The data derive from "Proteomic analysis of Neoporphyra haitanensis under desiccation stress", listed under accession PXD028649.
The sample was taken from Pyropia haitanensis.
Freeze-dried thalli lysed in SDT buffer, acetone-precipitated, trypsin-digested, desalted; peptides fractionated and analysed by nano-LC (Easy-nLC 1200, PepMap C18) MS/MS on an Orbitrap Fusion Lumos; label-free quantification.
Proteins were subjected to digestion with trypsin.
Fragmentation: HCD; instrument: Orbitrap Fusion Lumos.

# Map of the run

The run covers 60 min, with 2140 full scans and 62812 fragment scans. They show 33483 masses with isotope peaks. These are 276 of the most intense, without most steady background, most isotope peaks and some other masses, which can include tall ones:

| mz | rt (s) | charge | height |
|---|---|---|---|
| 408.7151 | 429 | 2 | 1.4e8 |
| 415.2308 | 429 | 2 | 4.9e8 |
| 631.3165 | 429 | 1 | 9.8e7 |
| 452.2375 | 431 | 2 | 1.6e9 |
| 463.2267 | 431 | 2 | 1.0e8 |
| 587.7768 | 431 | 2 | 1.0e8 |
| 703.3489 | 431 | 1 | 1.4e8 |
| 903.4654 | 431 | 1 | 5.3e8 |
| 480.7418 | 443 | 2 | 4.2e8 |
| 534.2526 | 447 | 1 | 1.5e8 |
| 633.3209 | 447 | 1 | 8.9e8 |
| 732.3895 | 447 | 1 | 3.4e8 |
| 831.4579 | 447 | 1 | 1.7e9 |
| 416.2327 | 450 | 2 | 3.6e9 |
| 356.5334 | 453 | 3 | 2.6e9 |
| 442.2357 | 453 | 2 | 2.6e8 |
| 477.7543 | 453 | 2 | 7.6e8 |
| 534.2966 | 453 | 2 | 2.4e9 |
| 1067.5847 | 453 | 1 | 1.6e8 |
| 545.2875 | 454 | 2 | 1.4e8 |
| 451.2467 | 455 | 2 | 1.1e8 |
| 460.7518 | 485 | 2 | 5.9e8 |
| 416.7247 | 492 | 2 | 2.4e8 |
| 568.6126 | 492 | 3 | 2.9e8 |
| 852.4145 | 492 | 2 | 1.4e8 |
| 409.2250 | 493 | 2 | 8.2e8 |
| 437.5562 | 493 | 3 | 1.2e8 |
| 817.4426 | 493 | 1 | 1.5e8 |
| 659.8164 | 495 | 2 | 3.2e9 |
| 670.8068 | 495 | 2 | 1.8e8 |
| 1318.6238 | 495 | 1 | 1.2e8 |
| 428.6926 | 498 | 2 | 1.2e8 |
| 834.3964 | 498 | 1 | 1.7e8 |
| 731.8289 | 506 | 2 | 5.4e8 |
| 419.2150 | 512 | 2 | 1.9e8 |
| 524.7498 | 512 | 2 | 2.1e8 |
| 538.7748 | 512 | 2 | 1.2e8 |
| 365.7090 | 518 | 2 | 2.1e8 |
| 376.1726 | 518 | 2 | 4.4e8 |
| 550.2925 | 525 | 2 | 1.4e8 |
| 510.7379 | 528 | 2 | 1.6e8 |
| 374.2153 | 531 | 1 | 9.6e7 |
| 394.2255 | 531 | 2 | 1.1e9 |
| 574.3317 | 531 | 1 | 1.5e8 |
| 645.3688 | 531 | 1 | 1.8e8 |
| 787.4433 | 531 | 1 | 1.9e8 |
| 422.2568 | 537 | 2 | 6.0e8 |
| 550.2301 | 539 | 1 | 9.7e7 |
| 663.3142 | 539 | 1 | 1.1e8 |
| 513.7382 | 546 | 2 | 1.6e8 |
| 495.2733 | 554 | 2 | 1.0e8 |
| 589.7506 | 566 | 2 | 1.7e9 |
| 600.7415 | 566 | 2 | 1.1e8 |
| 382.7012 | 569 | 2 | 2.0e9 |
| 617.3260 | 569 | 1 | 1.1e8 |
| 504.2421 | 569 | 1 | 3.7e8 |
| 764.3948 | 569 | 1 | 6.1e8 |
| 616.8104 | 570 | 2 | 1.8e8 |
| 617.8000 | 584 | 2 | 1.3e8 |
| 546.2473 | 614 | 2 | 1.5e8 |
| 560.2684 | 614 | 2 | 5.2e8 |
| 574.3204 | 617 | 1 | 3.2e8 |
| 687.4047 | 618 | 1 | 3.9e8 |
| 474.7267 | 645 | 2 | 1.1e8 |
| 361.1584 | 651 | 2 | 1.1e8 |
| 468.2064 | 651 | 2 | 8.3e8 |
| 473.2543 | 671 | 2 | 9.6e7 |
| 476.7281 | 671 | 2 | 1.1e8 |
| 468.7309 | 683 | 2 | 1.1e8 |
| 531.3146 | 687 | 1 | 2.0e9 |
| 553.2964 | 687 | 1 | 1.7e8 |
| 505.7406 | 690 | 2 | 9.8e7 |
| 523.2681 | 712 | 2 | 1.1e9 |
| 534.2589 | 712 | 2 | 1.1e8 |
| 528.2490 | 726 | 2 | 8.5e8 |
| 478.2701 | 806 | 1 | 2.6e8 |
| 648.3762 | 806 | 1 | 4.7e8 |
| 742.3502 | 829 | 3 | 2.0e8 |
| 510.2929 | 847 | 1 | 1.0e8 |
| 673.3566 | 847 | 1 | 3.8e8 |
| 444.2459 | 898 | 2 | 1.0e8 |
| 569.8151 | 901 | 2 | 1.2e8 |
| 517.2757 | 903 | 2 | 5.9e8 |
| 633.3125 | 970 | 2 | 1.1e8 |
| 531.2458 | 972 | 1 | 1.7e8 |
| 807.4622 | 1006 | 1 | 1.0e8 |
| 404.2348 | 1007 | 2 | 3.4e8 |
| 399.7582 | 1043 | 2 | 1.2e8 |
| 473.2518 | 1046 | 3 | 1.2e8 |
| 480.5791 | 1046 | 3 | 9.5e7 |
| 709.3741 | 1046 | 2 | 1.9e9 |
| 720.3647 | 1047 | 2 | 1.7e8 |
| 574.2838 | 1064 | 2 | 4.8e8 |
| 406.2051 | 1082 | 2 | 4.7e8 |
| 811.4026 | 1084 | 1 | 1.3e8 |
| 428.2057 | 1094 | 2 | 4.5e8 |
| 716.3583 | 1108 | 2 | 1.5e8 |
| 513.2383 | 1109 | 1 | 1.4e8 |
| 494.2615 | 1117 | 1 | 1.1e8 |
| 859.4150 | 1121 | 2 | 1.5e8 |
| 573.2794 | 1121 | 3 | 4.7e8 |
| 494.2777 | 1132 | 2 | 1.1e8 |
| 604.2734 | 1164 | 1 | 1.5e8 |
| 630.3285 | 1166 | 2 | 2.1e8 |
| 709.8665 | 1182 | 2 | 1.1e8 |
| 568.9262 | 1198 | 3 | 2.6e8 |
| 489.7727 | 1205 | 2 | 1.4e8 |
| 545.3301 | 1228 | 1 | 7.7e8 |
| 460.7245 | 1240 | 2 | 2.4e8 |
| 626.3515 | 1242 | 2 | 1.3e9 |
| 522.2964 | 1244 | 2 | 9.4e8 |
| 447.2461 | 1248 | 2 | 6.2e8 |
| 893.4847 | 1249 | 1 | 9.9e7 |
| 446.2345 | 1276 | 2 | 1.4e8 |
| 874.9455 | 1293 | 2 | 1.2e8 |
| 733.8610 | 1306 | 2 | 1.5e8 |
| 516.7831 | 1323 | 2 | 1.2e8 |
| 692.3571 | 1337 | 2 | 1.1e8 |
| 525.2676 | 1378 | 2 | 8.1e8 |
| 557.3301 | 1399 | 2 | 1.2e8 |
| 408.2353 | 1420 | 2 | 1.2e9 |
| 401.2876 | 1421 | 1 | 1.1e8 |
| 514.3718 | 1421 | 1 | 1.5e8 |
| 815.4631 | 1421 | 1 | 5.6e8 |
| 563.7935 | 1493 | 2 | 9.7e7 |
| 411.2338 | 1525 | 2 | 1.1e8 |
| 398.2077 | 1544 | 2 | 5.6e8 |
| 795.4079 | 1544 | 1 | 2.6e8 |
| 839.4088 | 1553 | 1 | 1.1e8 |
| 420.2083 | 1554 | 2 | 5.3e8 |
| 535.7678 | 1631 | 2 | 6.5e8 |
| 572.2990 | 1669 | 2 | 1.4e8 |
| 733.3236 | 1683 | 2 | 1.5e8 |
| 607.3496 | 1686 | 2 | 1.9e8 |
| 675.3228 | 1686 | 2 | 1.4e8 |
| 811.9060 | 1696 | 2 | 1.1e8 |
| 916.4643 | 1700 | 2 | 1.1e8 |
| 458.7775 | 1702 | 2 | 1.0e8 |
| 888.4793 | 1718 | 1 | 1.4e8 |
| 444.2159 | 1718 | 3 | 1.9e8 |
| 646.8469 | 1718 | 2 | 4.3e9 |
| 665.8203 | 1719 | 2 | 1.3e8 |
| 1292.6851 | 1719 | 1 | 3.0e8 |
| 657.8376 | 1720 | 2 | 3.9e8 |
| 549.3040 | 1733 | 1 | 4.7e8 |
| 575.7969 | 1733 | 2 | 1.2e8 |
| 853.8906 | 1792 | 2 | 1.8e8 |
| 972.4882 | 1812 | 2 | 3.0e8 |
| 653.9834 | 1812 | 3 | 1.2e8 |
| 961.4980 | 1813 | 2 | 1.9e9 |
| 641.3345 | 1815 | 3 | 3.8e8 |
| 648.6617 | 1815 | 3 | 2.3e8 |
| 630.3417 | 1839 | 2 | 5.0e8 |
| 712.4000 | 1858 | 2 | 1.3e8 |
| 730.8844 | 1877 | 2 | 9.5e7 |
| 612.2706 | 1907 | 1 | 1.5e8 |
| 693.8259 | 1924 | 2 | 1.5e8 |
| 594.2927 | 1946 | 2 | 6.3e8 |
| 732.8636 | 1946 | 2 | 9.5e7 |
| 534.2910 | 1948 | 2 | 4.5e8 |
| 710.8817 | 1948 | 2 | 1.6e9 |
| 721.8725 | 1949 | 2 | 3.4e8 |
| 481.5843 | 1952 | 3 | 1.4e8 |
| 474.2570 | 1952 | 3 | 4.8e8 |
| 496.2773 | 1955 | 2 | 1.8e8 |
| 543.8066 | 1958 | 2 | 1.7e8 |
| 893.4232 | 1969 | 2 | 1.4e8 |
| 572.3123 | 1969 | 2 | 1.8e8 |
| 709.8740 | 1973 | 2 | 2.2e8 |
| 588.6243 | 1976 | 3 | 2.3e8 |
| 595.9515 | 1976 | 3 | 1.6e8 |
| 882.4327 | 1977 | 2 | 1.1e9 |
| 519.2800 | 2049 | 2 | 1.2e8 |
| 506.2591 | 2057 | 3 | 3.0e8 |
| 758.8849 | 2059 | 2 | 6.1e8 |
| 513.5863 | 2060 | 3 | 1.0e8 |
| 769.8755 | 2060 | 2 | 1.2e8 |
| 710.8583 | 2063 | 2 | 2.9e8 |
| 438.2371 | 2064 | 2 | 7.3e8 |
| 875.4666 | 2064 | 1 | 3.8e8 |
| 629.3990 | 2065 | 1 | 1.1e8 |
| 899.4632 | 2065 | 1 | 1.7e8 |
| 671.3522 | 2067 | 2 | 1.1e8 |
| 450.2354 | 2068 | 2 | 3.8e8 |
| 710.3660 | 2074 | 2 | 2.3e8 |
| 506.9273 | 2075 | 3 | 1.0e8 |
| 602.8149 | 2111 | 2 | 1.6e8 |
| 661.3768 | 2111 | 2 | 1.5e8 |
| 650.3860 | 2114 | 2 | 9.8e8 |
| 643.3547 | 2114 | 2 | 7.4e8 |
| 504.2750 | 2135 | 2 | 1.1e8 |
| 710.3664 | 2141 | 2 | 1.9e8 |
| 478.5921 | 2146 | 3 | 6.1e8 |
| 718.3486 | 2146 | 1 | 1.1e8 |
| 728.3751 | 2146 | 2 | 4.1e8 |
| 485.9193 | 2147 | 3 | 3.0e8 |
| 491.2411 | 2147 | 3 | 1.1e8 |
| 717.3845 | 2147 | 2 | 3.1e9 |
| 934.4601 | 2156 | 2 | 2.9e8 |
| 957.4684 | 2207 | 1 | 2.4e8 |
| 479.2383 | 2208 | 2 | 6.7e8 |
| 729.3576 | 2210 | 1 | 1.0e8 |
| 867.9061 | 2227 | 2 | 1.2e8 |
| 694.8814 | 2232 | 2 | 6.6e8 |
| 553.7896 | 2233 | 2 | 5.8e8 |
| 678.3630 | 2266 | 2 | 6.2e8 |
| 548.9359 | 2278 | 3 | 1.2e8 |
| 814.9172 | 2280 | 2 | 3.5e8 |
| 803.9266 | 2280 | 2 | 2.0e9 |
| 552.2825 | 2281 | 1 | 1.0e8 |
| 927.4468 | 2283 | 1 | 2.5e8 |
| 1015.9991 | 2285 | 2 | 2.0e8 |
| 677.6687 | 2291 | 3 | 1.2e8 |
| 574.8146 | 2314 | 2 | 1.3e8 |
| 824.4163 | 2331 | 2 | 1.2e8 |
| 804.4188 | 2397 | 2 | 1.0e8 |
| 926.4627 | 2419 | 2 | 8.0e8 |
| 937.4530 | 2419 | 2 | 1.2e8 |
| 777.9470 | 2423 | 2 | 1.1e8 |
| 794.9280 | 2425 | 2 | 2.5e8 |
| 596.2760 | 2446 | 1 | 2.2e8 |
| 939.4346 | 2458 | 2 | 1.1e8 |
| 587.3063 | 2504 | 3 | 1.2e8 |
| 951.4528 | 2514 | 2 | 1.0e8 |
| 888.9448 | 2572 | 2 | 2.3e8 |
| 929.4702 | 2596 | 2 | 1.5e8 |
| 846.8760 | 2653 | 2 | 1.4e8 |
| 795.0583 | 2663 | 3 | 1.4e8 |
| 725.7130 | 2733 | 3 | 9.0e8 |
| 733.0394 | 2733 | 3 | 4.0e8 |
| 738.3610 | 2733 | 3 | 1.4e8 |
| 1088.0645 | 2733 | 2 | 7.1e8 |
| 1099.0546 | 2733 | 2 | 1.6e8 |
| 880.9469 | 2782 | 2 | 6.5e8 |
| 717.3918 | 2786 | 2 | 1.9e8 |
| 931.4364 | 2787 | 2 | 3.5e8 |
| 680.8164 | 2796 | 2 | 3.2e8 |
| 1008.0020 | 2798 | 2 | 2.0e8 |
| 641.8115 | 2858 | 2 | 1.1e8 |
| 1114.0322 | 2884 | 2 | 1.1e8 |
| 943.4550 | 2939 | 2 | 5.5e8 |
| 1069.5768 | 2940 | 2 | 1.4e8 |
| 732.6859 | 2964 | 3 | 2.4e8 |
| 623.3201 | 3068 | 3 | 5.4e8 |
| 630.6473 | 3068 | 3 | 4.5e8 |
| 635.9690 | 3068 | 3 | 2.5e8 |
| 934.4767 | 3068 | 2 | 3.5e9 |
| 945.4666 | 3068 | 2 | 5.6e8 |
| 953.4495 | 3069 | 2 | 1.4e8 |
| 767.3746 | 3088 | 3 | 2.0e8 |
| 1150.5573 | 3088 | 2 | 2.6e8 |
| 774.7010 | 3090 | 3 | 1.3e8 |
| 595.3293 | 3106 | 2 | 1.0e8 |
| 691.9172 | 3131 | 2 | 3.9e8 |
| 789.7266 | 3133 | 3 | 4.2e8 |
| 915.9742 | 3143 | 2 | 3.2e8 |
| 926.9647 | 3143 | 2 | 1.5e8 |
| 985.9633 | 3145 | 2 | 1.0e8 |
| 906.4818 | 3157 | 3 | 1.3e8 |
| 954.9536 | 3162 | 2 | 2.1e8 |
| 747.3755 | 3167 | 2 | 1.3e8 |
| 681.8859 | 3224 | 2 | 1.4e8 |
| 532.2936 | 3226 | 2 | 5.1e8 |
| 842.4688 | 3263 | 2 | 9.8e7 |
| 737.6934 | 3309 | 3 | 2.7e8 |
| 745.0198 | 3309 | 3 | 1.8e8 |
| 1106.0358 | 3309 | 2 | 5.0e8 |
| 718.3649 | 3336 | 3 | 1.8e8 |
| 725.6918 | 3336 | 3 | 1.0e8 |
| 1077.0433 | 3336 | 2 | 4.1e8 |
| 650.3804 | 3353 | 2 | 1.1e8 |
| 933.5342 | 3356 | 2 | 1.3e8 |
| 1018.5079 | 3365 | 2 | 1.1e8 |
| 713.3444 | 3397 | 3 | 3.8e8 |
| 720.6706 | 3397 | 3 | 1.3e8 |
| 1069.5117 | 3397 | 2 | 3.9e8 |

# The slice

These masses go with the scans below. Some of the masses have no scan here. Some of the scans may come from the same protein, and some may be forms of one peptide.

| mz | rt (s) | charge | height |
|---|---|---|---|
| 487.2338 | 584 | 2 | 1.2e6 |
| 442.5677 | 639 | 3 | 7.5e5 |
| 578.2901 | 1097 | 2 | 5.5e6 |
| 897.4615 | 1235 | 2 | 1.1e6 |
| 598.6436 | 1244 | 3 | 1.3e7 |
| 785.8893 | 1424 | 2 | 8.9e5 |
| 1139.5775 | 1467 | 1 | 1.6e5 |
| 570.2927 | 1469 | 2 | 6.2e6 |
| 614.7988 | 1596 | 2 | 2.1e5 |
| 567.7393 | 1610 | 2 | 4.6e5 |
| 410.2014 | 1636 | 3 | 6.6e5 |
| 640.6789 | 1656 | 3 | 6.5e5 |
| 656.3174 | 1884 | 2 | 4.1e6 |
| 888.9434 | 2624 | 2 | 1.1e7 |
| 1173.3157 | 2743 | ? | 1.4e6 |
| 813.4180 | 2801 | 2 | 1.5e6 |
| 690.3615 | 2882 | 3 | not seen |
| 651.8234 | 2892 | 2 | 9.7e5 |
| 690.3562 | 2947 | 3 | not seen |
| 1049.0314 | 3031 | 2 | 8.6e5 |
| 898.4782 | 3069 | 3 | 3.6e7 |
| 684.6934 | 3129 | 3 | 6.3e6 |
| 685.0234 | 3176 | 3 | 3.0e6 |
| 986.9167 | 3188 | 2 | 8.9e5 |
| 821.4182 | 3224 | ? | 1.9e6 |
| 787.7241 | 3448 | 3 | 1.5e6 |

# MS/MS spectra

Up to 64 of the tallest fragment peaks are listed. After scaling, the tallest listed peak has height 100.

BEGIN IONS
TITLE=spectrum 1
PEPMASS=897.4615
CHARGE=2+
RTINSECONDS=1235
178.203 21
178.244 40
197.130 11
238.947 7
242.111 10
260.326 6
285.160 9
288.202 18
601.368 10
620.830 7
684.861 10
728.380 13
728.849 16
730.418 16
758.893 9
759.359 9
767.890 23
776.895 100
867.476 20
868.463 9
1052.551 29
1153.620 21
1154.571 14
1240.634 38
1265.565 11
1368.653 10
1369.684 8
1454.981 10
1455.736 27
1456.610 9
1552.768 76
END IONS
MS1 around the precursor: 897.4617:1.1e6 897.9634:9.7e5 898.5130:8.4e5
Proposed peptide: AAVPSGASTGQHEALELR (confidence 90%)
Annotated peaks: 197.130 [internal VP], 288.202 [y2], 601.368 [y5], 730.418 [y6], 767.890 [y15-H2O++], 776.895 [y15++], 867.476 [y7], 1052.551 [y9], 1240.634 [y11], 1455.736 [y14], 1552.768 [y15]

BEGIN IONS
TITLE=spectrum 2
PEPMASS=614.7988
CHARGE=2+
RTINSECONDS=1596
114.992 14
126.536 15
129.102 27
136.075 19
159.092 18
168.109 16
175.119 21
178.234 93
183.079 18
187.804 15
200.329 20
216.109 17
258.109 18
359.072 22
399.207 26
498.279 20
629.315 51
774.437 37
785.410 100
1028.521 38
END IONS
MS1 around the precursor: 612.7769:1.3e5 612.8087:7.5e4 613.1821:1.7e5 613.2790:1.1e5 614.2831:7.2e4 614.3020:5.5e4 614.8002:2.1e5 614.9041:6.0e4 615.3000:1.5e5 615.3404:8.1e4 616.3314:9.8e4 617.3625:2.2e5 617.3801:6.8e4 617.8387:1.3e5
Proposed peptide: EAGWGVMVSHR (confidence 99%)
Annotated peaks: 159.092 [imm(W)], 175.119 [y1], 183.079 [b2-H2O], 258.109 [b3], 399.207 [y3], 498.279 [y4], 629.315 [y5], 785.410 [y7]

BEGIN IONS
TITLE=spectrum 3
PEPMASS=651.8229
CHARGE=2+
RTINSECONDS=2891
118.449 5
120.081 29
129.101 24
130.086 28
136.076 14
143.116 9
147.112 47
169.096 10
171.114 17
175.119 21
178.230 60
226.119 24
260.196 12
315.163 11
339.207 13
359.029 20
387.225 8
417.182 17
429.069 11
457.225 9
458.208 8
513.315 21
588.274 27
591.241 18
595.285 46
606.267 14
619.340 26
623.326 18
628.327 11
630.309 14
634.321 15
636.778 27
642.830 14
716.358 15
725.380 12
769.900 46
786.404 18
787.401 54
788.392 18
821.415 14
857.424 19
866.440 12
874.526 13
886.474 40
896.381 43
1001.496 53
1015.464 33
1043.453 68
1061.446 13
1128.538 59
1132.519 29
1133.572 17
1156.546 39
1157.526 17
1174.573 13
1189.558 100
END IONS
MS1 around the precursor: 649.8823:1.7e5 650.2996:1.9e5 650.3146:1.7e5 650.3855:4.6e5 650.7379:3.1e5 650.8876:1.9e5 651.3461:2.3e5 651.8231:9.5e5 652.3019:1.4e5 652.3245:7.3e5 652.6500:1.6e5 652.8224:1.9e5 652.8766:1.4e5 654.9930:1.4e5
Proposed peptide: IGMDVAASEFLK and a sodium ion in place of a proton (+21.982 Da), position not fixed by the fragments (confidence 90%)
Annotated peaks: 120.081 [imm(F)], 129.101 [y1-H2O], 130.086 [y1-NH3], 143.116 [a2], 147.112 [y1], 171.114 [b2], 260.196 [y2], 417.182 [b4], 595.285 [y11++], 642.830 [precursor-H2O++], 716.358 [y6], 787.401 [y7], 886.474 [y8], 896.381 [b9], 1001.496 [y9], 1015.464 [a10], 1043.453 [b10], 1128.538 [a11], 1132.519 [y10], 1156.546 [b11], 1189.558 [y11]

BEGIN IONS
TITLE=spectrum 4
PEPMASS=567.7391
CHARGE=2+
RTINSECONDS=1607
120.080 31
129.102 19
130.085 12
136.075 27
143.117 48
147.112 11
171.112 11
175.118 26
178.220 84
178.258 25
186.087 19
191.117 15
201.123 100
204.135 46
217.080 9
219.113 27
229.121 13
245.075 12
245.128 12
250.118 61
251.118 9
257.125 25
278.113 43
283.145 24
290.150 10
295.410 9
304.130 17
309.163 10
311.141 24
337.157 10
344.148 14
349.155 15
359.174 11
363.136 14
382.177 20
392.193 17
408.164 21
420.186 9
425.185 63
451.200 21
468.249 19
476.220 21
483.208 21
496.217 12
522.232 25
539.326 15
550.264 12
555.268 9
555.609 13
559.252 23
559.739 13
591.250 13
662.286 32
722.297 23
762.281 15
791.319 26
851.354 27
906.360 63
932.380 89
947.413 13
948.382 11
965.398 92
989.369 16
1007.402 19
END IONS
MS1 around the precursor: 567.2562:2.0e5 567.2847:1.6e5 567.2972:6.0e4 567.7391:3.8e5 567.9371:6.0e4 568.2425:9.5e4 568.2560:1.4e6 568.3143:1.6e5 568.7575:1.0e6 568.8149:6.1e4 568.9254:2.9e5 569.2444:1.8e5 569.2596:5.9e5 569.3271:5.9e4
Proposed peptide: DLDEADWDR (confidence 99%)
Annotated peaks: 175.118 [y1], 201.123 [a2], 229.121 [b2], 290.150 [y2], 344.148 [b3], 476.220 [y3], 591.250 [y4], 662.286 [y5], 791.319 [y6], 906.360 [y7]

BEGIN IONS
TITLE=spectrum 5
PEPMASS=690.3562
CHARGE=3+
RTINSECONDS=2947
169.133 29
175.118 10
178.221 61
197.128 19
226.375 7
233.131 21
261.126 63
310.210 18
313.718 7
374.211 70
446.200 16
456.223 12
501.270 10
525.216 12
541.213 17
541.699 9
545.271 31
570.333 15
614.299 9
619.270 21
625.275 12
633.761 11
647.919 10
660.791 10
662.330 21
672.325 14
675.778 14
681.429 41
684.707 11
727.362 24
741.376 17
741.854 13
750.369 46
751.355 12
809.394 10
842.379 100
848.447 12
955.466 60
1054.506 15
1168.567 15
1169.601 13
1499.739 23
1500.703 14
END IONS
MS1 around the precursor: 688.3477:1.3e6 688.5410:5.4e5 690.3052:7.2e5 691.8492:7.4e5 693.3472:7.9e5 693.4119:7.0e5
Proposed peptide: M[Oxidation]LLPVPSFNVIN[Deamidated]GGSHAGNK (confidence 85%) / none of these (confidence 15%)
Annotated peaks: 197.128 [b2-CH4SO], 233.131 [a2], 261.126 [b2], 374.211 [b3], 545.271 [internal PSFNV], 570.333 [b5], 727.362 [y8], 741.854 [y15-NH3++], 750.369 [y15++], 842.379 [y9], 955.466 [y10], 1168.567 [y12], 1499.739 [y15]

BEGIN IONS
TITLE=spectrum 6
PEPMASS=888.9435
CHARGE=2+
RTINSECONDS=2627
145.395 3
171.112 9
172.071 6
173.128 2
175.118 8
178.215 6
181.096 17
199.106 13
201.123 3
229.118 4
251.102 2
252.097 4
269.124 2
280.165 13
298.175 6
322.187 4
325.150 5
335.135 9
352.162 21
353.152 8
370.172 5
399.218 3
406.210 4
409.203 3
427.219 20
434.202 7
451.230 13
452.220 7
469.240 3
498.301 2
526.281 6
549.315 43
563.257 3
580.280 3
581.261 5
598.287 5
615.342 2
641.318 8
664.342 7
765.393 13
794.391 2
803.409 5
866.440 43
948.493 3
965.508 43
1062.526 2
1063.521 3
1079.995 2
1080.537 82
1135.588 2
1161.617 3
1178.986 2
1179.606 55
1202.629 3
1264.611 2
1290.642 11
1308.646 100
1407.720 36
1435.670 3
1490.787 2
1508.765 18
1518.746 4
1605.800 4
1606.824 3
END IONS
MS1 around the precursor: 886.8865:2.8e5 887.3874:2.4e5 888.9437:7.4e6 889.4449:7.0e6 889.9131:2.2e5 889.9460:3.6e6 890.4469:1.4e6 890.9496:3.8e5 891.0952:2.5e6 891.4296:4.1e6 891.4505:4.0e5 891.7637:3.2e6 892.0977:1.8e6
Proposed peptide: none found

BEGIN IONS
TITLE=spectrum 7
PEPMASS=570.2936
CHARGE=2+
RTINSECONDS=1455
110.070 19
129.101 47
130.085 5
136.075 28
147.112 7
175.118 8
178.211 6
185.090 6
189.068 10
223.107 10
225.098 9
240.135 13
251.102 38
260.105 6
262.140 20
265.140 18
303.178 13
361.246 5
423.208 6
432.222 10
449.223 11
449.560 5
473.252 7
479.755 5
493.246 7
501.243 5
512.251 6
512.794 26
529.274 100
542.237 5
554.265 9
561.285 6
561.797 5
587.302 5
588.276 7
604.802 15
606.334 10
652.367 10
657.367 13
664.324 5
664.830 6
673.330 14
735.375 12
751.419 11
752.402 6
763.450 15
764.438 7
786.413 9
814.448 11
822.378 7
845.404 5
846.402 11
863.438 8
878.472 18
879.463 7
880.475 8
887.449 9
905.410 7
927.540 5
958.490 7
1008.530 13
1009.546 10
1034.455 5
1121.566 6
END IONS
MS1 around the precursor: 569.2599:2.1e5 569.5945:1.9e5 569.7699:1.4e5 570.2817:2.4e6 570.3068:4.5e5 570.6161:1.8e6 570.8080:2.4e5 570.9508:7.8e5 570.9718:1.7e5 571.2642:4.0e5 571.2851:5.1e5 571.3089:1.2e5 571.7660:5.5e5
Proposed peptide: MGAEVYQTLK (confidence 99%)
Annotated peaks: 129.101 [y1-H2O], 130.085 [y1-NH3], 136.075 [imm(Y)], 147.112 [y1], 189.068 [b2], 260.105 [b3], 361.246 [y3], 432.222 [y7-NH3++], 561.285 [precursor-H2O++], 652.367 [y5], 863.438 [y7-NH3], 880.475 [y7], 1008.530 [y9]
Apparently also in the isolation window: YSLHSYATEKPEGAR (3+, m/z 570.28): 175.118 [y1], 251.102 [b2], 303.178 [y3], 501.243 [b4], 529.274 [y5], 588.276 [b5], 657.367 [y6], 822.378 [b7], 887.449 [y8], 958.490 [y9]

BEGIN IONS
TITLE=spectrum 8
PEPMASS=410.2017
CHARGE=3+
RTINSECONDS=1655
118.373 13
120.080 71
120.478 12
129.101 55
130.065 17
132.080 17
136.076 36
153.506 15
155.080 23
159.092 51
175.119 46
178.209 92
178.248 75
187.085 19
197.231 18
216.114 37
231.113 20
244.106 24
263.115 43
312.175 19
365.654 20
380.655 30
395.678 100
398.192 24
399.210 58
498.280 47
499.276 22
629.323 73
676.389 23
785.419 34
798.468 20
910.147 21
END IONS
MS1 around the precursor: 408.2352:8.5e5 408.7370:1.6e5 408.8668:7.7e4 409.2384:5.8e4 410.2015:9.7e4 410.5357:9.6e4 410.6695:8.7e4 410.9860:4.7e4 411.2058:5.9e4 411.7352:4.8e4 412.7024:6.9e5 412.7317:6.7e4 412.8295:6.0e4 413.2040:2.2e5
Same neutral mass as scan 2, in a different charge state. Shared peaks include that scan's y1, y3, y4, y5 and y7.
Proposed peptide: EAGWGVMVSHR (confidence 99%)
Annotated peaks: 159.092 [imm(W)], 175.119 [y1], 312.175 [y2], 399.210 [y3], 498.280 [y4], 629.323 [y5], 785.419 [y7]

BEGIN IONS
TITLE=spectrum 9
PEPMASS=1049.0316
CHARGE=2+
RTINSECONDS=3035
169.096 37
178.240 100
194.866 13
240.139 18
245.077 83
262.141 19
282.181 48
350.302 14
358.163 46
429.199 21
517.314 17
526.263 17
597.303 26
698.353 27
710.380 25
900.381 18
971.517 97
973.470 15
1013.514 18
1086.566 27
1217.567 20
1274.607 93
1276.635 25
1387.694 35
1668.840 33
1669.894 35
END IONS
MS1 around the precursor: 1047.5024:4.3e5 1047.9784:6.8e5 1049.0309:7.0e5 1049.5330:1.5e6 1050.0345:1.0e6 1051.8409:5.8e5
Proposed peptide: none found

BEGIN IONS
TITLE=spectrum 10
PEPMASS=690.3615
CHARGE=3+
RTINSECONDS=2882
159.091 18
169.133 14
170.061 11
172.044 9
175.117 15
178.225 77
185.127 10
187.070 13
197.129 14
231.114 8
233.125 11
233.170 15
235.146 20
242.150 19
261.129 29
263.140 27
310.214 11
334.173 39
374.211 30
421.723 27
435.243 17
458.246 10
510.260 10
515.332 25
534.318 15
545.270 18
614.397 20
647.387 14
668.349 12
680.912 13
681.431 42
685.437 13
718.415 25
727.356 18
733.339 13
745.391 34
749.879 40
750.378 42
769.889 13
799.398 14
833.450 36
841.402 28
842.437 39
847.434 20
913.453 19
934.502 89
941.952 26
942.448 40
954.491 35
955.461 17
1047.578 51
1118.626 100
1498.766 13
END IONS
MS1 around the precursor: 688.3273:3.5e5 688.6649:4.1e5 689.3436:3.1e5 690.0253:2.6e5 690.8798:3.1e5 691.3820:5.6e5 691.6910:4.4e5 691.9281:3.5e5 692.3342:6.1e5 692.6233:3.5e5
Proposed peptide: M[Oxidation]LLPVPSFNVINGGSHAGNK isolated at M+1 (confidence 90%)
Annotated peaks: 197.129 [b2-CH4SO], 261.129 [b2], 310.214 [b3-CH4SO], 374.211 [b3], 727.356 [y8], 749.879 [y15++], 750.378 [y15++ isotope], 799.398 [y16++], 841.402 [y9], 954.491 [y10], 1498.766 [y15]

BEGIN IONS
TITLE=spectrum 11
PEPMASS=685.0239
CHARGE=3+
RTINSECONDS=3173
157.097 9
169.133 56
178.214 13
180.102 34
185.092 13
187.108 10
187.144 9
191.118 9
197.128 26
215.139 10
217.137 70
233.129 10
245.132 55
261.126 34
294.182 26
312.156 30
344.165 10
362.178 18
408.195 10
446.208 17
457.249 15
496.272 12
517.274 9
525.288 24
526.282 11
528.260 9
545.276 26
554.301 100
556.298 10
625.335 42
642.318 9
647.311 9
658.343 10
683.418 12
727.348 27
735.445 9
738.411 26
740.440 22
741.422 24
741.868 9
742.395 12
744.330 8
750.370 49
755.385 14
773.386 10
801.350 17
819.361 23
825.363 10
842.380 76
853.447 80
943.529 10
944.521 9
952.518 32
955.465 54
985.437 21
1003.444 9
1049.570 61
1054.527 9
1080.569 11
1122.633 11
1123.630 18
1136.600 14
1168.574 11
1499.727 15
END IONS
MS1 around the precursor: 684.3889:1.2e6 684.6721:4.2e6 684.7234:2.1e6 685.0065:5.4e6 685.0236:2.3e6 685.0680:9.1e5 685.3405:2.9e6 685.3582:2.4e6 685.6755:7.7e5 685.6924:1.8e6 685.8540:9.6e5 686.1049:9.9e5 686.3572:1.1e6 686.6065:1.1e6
Compared with scan 5, the neutral mass is about 16.00 Da lighter. Shared peaks include that scan's y8, y9, y10, y12, y15 and y15++. Shifted by that mass: that scan's b2 to 245.132.
Proposed peptide: MLLPVPSFNVIN[Deamidated]GGSHAGNK (confidence 90%)
Annotated peaks: 217.137 [a2], 245.132 [b2], 294.182 [internal PVP], 446.208 [internal PSFN], 526.282 [y5], 545.276 [internal PSFNV], 727.348 [y8], 738.411 [b7], 750.370 [y15++], 825.363 [y9-NH3], 842.380 [y9], 952.518 [y19-H2O++], 955.465 [y10], 1054.527 [y11], 1168.574 [y12], 1499.727 [y15]

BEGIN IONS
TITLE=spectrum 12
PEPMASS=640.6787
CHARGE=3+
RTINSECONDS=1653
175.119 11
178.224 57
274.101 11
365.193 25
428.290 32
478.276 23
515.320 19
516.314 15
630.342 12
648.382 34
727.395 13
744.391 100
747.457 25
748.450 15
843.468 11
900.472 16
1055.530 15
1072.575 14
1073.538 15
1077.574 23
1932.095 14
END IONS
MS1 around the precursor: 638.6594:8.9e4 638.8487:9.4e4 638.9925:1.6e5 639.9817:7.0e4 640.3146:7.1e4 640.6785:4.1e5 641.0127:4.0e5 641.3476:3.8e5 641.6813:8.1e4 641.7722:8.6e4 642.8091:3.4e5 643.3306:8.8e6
Proposed peptide: LNHIVAVTGDGVNDSPALK (confidence 99%)
Annotated peaks: 365.193 [b3], 428.290 [y4], 478.276 [b4], 515.320 [y5], 630.342 [y6], 648.382 [b6], 744.391 [y7], 747.457 [b7], 843.468 [y8], 900.472 [y9], 1077.574 [b11]

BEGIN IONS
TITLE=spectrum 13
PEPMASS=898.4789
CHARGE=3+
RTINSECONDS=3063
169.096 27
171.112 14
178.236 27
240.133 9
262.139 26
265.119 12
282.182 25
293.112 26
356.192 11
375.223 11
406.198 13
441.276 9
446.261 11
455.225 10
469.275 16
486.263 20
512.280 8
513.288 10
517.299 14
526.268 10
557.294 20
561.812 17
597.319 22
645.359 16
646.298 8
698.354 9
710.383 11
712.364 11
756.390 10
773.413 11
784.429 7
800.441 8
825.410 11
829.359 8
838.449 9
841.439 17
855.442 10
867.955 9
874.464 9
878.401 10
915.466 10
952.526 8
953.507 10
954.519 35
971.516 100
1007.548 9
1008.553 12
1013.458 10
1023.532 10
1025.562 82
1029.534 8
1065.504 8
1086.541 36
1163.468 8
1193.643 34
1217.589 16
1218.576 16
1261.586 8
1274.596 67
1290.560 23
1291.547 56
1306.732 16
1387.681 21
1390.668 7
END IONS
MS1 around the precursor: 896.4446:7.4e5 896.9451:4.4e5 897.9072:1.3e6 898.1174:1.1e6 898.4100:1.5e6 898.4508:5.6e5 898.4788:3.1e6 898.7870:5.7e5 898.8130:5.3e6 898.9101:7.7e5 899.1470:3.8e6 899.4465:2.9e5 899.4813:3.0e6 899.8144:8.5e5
Proposed peptide: none found

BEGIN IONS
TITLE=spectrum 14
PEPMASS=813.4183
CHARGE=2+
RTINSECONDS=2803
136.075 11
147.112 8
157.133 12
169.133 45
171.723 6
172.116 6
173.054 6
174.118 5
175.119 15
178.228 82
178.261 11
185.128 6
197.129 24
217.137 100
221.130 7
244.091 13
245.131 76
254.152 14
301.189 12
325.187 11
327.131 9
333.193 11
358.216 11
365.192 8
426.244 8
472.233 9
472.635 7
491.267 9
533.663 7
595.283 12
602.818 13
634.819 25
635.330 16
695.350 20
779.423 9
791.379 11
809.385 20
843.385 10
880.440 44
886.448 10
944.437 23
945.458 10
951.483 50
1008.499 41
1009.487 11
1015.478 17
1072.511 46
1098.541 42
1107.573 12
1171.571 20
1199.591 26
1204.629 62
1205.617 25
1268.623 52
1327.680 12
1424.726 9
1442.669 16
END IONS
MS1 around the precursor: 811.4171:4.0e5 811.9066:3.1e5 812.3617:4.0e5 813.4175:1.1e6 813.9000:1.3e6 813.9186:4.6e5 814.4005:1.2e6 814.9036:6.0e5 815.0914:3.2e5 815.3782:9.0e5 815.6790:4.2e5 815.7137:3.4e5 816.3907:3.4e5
Proposed peptide: MILPVGATTFTEAM[Oxidation]K (confidence 99%)
Annotated peaks: 147.112 [y1], 217.137 [a2], 245.131 [b2], 254.152 [internal PVG], 301.189 [y3-CH4SO], 325.187 [internal PVGA], 358.216 [b3], 365.192 [y3], 595.283 [y5], 602.818 [y12-CH4SO++], 634.819 [y12++], 843.385 [y7], 880.440 [y8-CH4SO], 944.437 [y8], 951.483 [y9-CH4SO], 1008.499 [y10-CH4SO], 1015.478 [y9], 1072.511 [y10], 1107.573 [y11-CH4SO], 1171.571 [y11], 1204.629 [y12-CH4SO], 1268.623 [y12]

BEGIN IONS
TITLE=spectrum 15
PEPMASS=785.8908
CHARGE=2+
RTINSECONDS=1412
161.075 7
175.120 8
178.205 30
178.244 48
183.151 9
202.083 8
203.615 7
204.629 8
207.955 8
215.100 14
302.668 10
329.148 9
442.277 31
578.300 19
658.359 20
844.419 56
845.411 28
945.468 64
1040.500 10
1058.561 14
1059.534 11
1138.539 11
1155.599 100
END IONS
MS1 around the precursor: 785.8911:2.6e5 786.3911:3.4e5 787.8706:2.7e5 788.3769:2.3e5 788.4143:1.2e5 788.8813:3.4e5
Proposed peptide: VDNSPLTGESEPIGR (confidence 99%)
Annotated peaks: 175.120 [y1], 202.083 [internal NS], 215.100 [b2], 329.148 [b3], 442.277 [y4], 578.300 [y11++], 658.359 [y6], 844.419 [y8], 945.468 [y9], 1058.561 [y10], 1155.599 [y11]

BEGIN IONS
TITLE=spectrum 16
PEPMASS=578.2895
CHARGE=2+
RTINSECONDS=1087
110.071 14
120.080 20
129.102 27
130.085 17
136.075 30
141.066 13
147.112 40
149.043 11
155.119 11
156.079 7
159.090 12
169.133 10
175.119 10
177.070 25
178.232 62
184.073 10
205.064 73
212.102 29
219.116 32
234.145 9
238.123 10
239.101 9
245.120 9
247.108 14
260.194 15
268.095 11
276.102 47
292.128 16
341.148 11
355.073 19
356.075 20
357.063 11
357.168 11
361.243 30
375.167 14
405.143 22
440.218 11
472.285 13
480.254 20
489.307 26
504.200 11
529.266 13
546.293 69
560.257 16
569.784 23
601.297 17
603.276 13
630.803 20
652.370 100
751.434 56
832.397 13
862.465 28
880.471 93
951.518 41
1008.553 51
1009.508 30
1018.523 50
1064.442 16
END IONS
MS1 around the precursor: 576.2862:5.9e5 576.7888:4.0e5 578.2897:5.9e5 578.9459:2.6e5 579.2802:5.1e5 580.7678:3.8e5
Compared with scan 7, the neutral mass is about 15.99 Da heavier. Shared peaks include that scan's y1, y3, y5, y7 and y9. Moved by the same mass: scan 7's b2 to 205.064, b3 to 276.102.
Proposed peptide: M[Oxidation]GAEVYQTLK (confidence 99%)
Annotated peaks: 129.102 [y1-H2O], 130.085 [y1-NH3], 136.075 [imm(Y)], 141.066 [b2-CH4SO], 147.112 [y1], 177.070 [a2], 205.064 [b2], 212.102 [b3-CH4SO], 260.194 [y2], 276.102 [b3], 292.128 [internal YQ], 341.148 [b4-CH4SO], 361.243 [y3], 405.143 [b4], 472.285 [y4-NH3], 489.307 [y4], 546.293 [precursor-CH4SO++], 569.784 [precursor-NH3++], 603.276 [b6-CH4SO], 652.370 [y5], 751.434 [y6], 862.465 [y7-H2O], 880.471 [y7], 951.518 [y8], 1008.553 [y9]

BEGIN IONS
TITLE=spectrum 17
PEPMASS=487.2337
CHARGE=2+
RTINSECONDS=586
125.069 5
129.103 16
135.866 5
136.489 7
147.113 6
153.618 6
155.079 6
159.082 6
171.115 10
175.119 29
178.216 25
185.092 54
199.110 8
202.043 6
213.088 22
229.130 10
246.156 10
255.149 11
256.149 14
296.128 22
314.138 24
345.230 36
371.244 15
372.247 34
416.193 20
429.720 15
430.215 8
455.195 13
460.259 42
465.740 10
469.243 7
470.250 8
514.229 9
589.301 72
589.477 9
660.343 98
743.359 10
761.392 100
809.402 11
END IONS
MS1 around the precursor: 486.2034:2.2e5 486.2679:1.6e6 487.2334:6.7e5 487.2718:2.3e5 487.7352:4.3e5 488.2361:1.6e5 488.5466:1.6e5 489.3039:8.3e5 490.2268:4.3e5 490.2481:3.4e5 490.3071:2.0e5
Proposed peptide: DPTAEDVAR (confidence 99%)
Annotated peaks: 171.115 [internal VA], 175.119 [y1], 185.092 [a2], 199.110 [internal PT], 213.088 [b2], 229.130 [y2-NH3], 246.156 [y2], 296.128 [b3-H2O], 314.138 [b3], 345.230 [y3], 429.720 [y8++], 460.259 [y4], 514.229 [b5], 589.301 [y5], 660.343 [y6], 743.359 [y7-H2O], 761.392 [y7]

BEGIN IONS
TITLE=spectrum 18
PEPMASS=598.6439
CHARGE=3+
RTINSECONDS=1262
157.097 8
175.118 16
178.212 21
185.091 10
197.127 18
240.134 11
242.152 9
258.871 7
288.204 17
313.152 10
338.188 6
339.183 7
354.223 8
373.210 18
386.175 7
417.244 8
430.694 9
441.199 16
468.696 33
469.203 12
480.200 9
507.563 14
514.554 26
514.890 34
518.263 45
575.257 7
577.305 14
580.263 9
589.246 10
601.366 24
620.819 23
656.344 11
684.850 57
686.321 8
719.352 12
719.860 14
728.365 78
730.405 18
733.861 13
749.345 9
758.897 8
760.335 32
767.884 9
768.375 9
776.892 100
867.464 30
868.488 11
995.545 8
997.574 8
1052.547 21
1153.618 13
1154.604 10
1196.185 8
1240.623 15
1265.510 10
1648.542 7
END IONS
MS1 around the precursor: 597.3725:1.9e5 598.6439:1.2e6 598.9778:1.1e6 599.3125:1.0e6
Same neutral mass as scan 1, at another charge and at about the same time. Recurring here: that scan's y2, y5, y6, y7, y9, y11 and y15++.
Proposed peptide: AAVPSGASTGQHEALELR (confidence 99%)
Annotated peaks: 157.097 [internal PS-CO], 175.118 [y1], 185.091 [internal PS], 197.127 [internal VP], 242.152 [b3], 288.204 [y2], 313.152 [internal PSGA], 417.244 [y3], 518.263 [y9-NH3++], 577.305 [y10++], 601.366 [y5], 620.819 [y11++], 656.344 [y12++], 684.850 [y13++], 719.352 [y14-H2O++], 719.860 [y14-NH3++], 728.365 [y14++], 730.405 [y6], 767.884 [y15-H2O++], 768.375 [y15-NH3++], 776.892 [y15++], 867.464 [y7], 995.545 [y8], 1052.547 [y9], 1153.618 [y10], 1240.623 [y11]

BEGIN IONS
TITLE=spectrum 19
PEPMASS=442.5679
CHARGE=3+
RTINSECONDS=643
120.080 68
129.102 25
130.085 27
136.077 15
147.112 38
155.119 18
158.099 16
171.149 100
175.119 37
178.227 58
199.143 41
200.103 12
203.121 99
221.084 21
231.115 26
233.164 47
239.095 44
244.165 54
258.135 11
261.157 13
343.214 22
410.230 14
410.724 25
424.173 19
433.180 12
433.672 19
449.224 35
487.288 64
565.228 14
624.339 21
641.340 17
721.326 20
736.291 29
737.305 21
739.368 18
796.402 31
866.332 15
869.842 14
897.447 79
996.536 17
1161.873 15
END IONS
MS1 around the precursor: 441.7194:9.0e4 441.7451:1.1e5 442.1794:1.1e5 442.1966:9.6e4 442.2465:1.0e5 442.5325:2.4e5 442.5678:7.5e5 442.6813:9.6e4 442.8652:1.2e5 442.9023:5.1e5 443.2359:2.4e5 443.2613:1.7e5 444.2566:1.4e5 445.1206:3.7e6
Proposed peptide: VVMVTGDHPATAK (confidence 99%)
Annotated peaks: 129.102 [y1-H2O], 130.085 [y1-NH3], 147.112 [y1], 171.149 [a2], 199.143 [b2], 449.224 [y9++], 487.288 [y5], 624.339 [y6], 739.368 [y7], 796.402 [y8], 897.447 [y9]

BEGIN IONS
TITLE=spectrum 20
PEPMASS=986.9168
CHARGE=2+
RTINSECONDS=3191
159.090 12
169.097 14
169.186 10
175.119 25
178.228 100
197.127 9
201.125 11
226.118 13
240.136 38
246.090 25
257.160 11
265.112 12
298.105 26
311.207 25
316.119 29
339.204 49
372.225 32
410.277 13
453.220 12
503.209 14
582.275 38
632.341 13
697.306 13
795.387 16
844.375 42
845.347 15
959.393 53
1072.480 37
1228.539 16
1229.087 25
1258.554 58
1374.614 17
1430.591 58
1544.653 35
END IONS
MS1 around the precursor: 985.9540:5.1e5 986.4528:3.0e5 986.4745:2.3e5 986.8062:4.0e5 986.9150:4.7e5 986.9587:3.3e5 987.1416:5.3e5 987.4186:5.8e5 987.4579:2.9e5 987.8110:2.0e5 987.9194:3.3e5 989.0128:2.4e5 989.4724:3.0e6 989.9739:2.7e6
Proposed peptide: EADLNGDGEIDFDEFMR (confidence 99%)
Annotated peaks: 175.119 [y1], 298.105 [b3-H2O], 316.119 [b3], 453.220 [y3], 582.275 [y4], 697.306 [y5], 844.375 [y6], 959.393 [y7], 1072.480 [y8], 1258.554 [y10], 1430.591 [y12], 1544.653 [y13]

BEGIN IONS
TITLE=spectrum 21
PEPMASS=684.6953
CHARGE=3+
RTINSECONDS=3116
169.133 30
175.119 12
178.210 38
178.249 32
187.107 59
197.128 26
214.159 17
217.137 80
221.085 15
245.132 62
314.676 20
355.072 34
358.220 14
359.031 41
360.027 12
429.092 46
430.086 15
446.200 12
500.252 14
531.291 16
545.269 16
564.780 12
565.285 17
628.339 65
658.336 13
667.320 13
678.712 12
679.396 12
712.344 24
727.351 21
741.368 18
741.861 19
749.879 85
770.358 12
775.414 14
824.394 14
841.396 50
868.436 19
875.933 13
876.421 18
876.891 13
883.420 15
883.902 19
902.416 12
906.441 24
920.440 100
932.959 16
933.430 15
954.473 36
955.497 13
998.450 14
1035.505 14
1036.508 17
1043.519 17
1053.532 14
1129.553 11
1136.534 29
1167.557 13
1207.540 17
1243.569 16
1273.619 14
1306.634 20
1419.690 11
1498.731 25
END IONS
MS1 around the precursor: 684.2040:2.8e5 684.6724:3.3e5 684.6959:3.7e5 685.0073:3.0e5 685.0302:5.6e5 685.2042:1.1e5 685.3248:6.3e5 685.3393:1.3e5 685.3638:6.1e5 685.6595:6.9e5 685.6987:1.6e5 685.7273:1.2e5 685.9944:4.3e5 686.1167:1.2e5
Against scan 11, the neutral mass is about 0.99 Da lighter. Shared peaks include scan 11's b2 and y8. Shifted by that mass, divided by the ion's charge: that scan's y9 to 841.396, y10 to 954.473, y11 to 1053.532, y15 to 1498.731, y15++ to 749.879.
Proposed peptide: MLLPVPSFNVINGGSHAGNK (confidence 90%)
Annotated peaks: 217.137 [a2], 245.132 [b2], 358.220 [b3], 727.351 [y8], 741.368 [y15-NH3++], 749.879 [y15++], 841.396 [y9], 954.473 [y10], 1036.508 [y11-NH3], 1053.532 [y11], 1498.731 [y15]

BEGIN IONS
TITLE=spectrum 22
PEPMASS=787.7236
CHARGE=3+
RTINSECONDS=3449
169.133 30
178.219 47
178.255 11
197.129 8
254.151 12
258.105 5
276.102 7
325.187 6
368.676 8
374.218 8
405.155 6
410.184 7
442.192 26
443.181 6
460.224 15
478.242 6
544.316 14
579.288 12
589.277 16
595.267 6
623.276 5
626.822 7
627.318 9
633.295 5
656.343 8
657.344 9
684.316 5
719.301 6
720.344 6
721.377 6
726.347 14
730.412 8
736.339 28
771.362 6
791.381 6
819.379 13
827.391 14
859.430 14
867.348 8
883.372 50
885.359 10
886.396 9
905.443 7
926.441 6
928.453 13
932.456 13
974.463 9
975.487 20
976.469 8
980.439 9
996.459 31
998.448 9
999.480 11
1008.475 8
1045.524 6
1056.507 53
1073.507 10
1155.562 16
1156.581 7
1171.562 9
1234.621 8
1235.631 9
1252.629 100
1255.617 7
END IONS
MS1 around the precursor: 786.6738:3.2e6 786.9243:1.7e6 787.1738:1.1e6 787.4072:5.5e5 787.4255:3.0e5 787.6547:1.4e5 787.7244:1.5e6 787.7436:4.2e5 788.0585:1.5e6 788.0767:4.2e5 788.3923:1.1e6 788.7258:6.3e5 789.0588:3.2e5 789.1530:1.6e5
Proposed peptide: LAM[Oxidation]QEFM[Oxidation]ILPVGATTFTEAMK (confidence 99%)
Annotated peaks: 169.133 [internal PV-CO], 197.129 [internal PV], 254.151 [internal PVG], 276.102 [internal M[Oxidation]Q], 325.187 [internal PVGA], 460.224 [b4], 478.242 [y4], 579.288 [y5], 626.822 [y12++], 627.318 [y12++ isotope], 719.301 [b6-NH3], 726.347 [y6], 736.339 [b6], 819.379 [b7-CH4SO], 827.391 [y7], 883.372 [b7], 928.453 [y8], 932.456 [b8-CH4SO], 996.459 [b8], 999.480 [y9], 1056.507 [y10], 1155.562 [y11], 1234.621 [y12-H2O], 1235.631 [y12-H2O isotope], 1252.629 [y12]

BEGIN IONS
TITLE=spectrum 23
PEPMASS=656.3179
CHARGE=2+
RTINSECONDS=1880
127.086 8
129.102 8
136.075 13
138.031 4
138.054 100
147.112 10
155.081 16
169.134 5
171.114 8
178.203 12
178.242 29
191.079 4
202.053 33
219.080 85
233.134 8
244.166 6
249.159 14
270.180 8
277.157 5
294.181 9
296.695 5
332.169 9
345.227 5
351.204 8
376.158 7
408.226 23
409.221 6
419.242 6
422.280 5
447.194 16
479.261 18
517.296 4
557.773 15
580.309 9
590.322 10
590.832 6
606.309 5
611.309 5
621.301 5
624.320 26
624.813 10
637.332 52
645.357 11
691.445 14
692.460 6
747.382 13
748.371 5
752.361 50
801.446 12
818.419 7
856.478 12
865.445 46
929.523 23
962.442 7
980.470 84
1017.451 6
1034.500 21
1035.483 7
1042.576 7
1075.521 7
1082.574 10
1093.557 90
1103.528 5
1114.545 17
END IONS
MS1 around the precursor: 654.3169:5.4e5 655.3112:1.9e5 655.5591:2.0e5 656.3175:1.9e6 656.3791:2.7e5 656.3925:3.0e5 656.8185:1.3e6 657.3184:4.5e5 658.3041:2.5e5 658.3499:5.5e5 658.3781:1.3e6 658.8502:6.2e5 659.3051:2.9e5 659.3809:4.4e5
Proposed peptide: AM[Oxidation]IDLDGTAGGFK (confidence 99%)
Annotated peaks: 129.102 [y1-H2O], 147.112 [y1], 155.081 [b2-CH4SO], 219.080 [b2], 277.157 [y2-NH3], 294.181 [y2], 332.169 [b3], 351.204 [y3], 376.158 [internal M[Oxidation]ID], 408.226 [y4], 447.194 [b4], 479.261 [y5], 580.309 [y6], 611.309 [b6-CH4SO], 624.320 [precursor-CH4SO++], 637.332 [y7], 752.361 [y8], 865.445 [y9], 980.470 [y10], 1093.557 [y11]

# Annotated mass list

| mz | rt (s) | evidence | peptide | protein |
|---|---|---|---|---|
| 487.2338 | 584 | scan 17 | DPTAEDVAR | PyKPA2 |
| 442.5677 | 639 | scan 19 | VVMVTGDHPATAK | PyKPA2 |
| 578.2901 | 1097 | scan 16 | M[Oxidation]GAEVYQTLK | Uncharacterized protein (A0ACC3BJ79) |
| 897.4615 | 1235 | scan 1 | AAVPSGASTGQHEALELR | Uncharacterized protein (A0ACC3BJ79) |
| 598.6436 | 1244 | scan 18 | AAVPSGASTGQHEALELR | Uncharacterized protein (A0ACC3BJ79) |
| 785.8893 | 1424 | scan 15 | VDNSPLTGESEPIGR | PyKPA2 |
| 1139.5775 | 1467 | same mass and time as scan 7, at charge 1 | MGAEVYQTLK | Uncharacterized protein (A0ACC3BJ79) |
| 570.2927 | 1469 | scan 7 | MGAEVYQTLK | Uncharacterized protein (A0ACC3BJ79) |
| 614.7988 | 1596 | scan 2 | EAGWGVMVSHR | Uncharacterized protein (A0ACC3BJ79) |
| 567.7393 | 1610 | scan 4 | DLDEADWDR | PyKPA2 |
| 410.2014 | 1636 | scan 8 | EAGWGVMVSHR | Uncharacterized protein (A0ACC3BJ79) |
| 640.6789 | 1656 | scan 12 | LNHIVAVTGDGVNDSPALK | PyKPA2 |
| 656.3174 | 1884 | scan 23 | AM[Oxidation]IDLDGTAGGFK | Uncharacterized protein (A0ACC3BJ79) |
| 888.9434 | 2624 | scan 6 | unknown | - |
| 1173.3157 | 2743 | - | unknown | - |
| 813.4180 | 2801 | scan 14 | MILPVGATTFTEAM[Oxidation]K | Uncharacterized protein (A0ACC3BJ79) |
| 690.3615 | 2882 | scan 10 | M[Oxidation]LLPVPSFNVINGGSHAGNK isolated at M+1 | Uncharacterized protein (A0ACC3BJ79) |
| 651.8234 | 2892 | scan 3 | IGMDVAASEFLK, carrying a sodium ion in place of a proton (+21.982 Da) at an undetermined site | Uncharacterized protein (A0ACC3BJ79) |
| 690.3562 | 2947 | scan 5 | M[Oxidation]LLPVPSFNVIN[Deamidated]GGSHAGNK | Uncharacterized protein (A0ACC3BJ79) |
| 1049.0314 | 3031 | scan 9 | unknown | - |
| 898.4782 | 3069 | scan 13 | unknown | - |
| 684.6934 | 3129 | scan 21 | MLLPVPSFNVINGGSHAGNK | Uncharacterized protein (A0ACC3BJ79) |
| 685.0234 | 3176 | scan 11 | MLLPVPSFNVIN[Deamidated]GGSHAGNK | Uncharacterized protein (A0ACC3BJ79) |
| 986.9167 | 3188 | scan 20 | EADLNGDGEIDFDEFMR | Uncharacterized protein (A0ACC3BWJ5) |
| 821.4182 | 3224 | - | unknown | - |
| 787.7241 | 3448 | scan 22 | LAM[Oxidation]QEFM[Oxidation]ILPVGATTFTEAMK | Uncharacterized protein (A0ACC3BJ79) |

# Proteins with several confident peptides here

- Scans 1, 2, 3, 5, 7, 8, 10, 11, 14, 16, 18, 21, 22 and 23: 8 peptides of Uncharacterized protein (I4F81_000164, A0ACC3BJ79, Pyropia yezoensis). These scans cover residues 43-60, 101-113, 153-203, 252-263 and 375-385 of its 447 residues.
- Scans 4, 12, 15, 17 and 19: 5 peptides of Na+-ATPase (PyKPA2, I4DSP4, Pyropia yezoensis). These scans cover residues 235-249, 639-651, 662-670, 696-704 and 731-749 of its 1179 residues.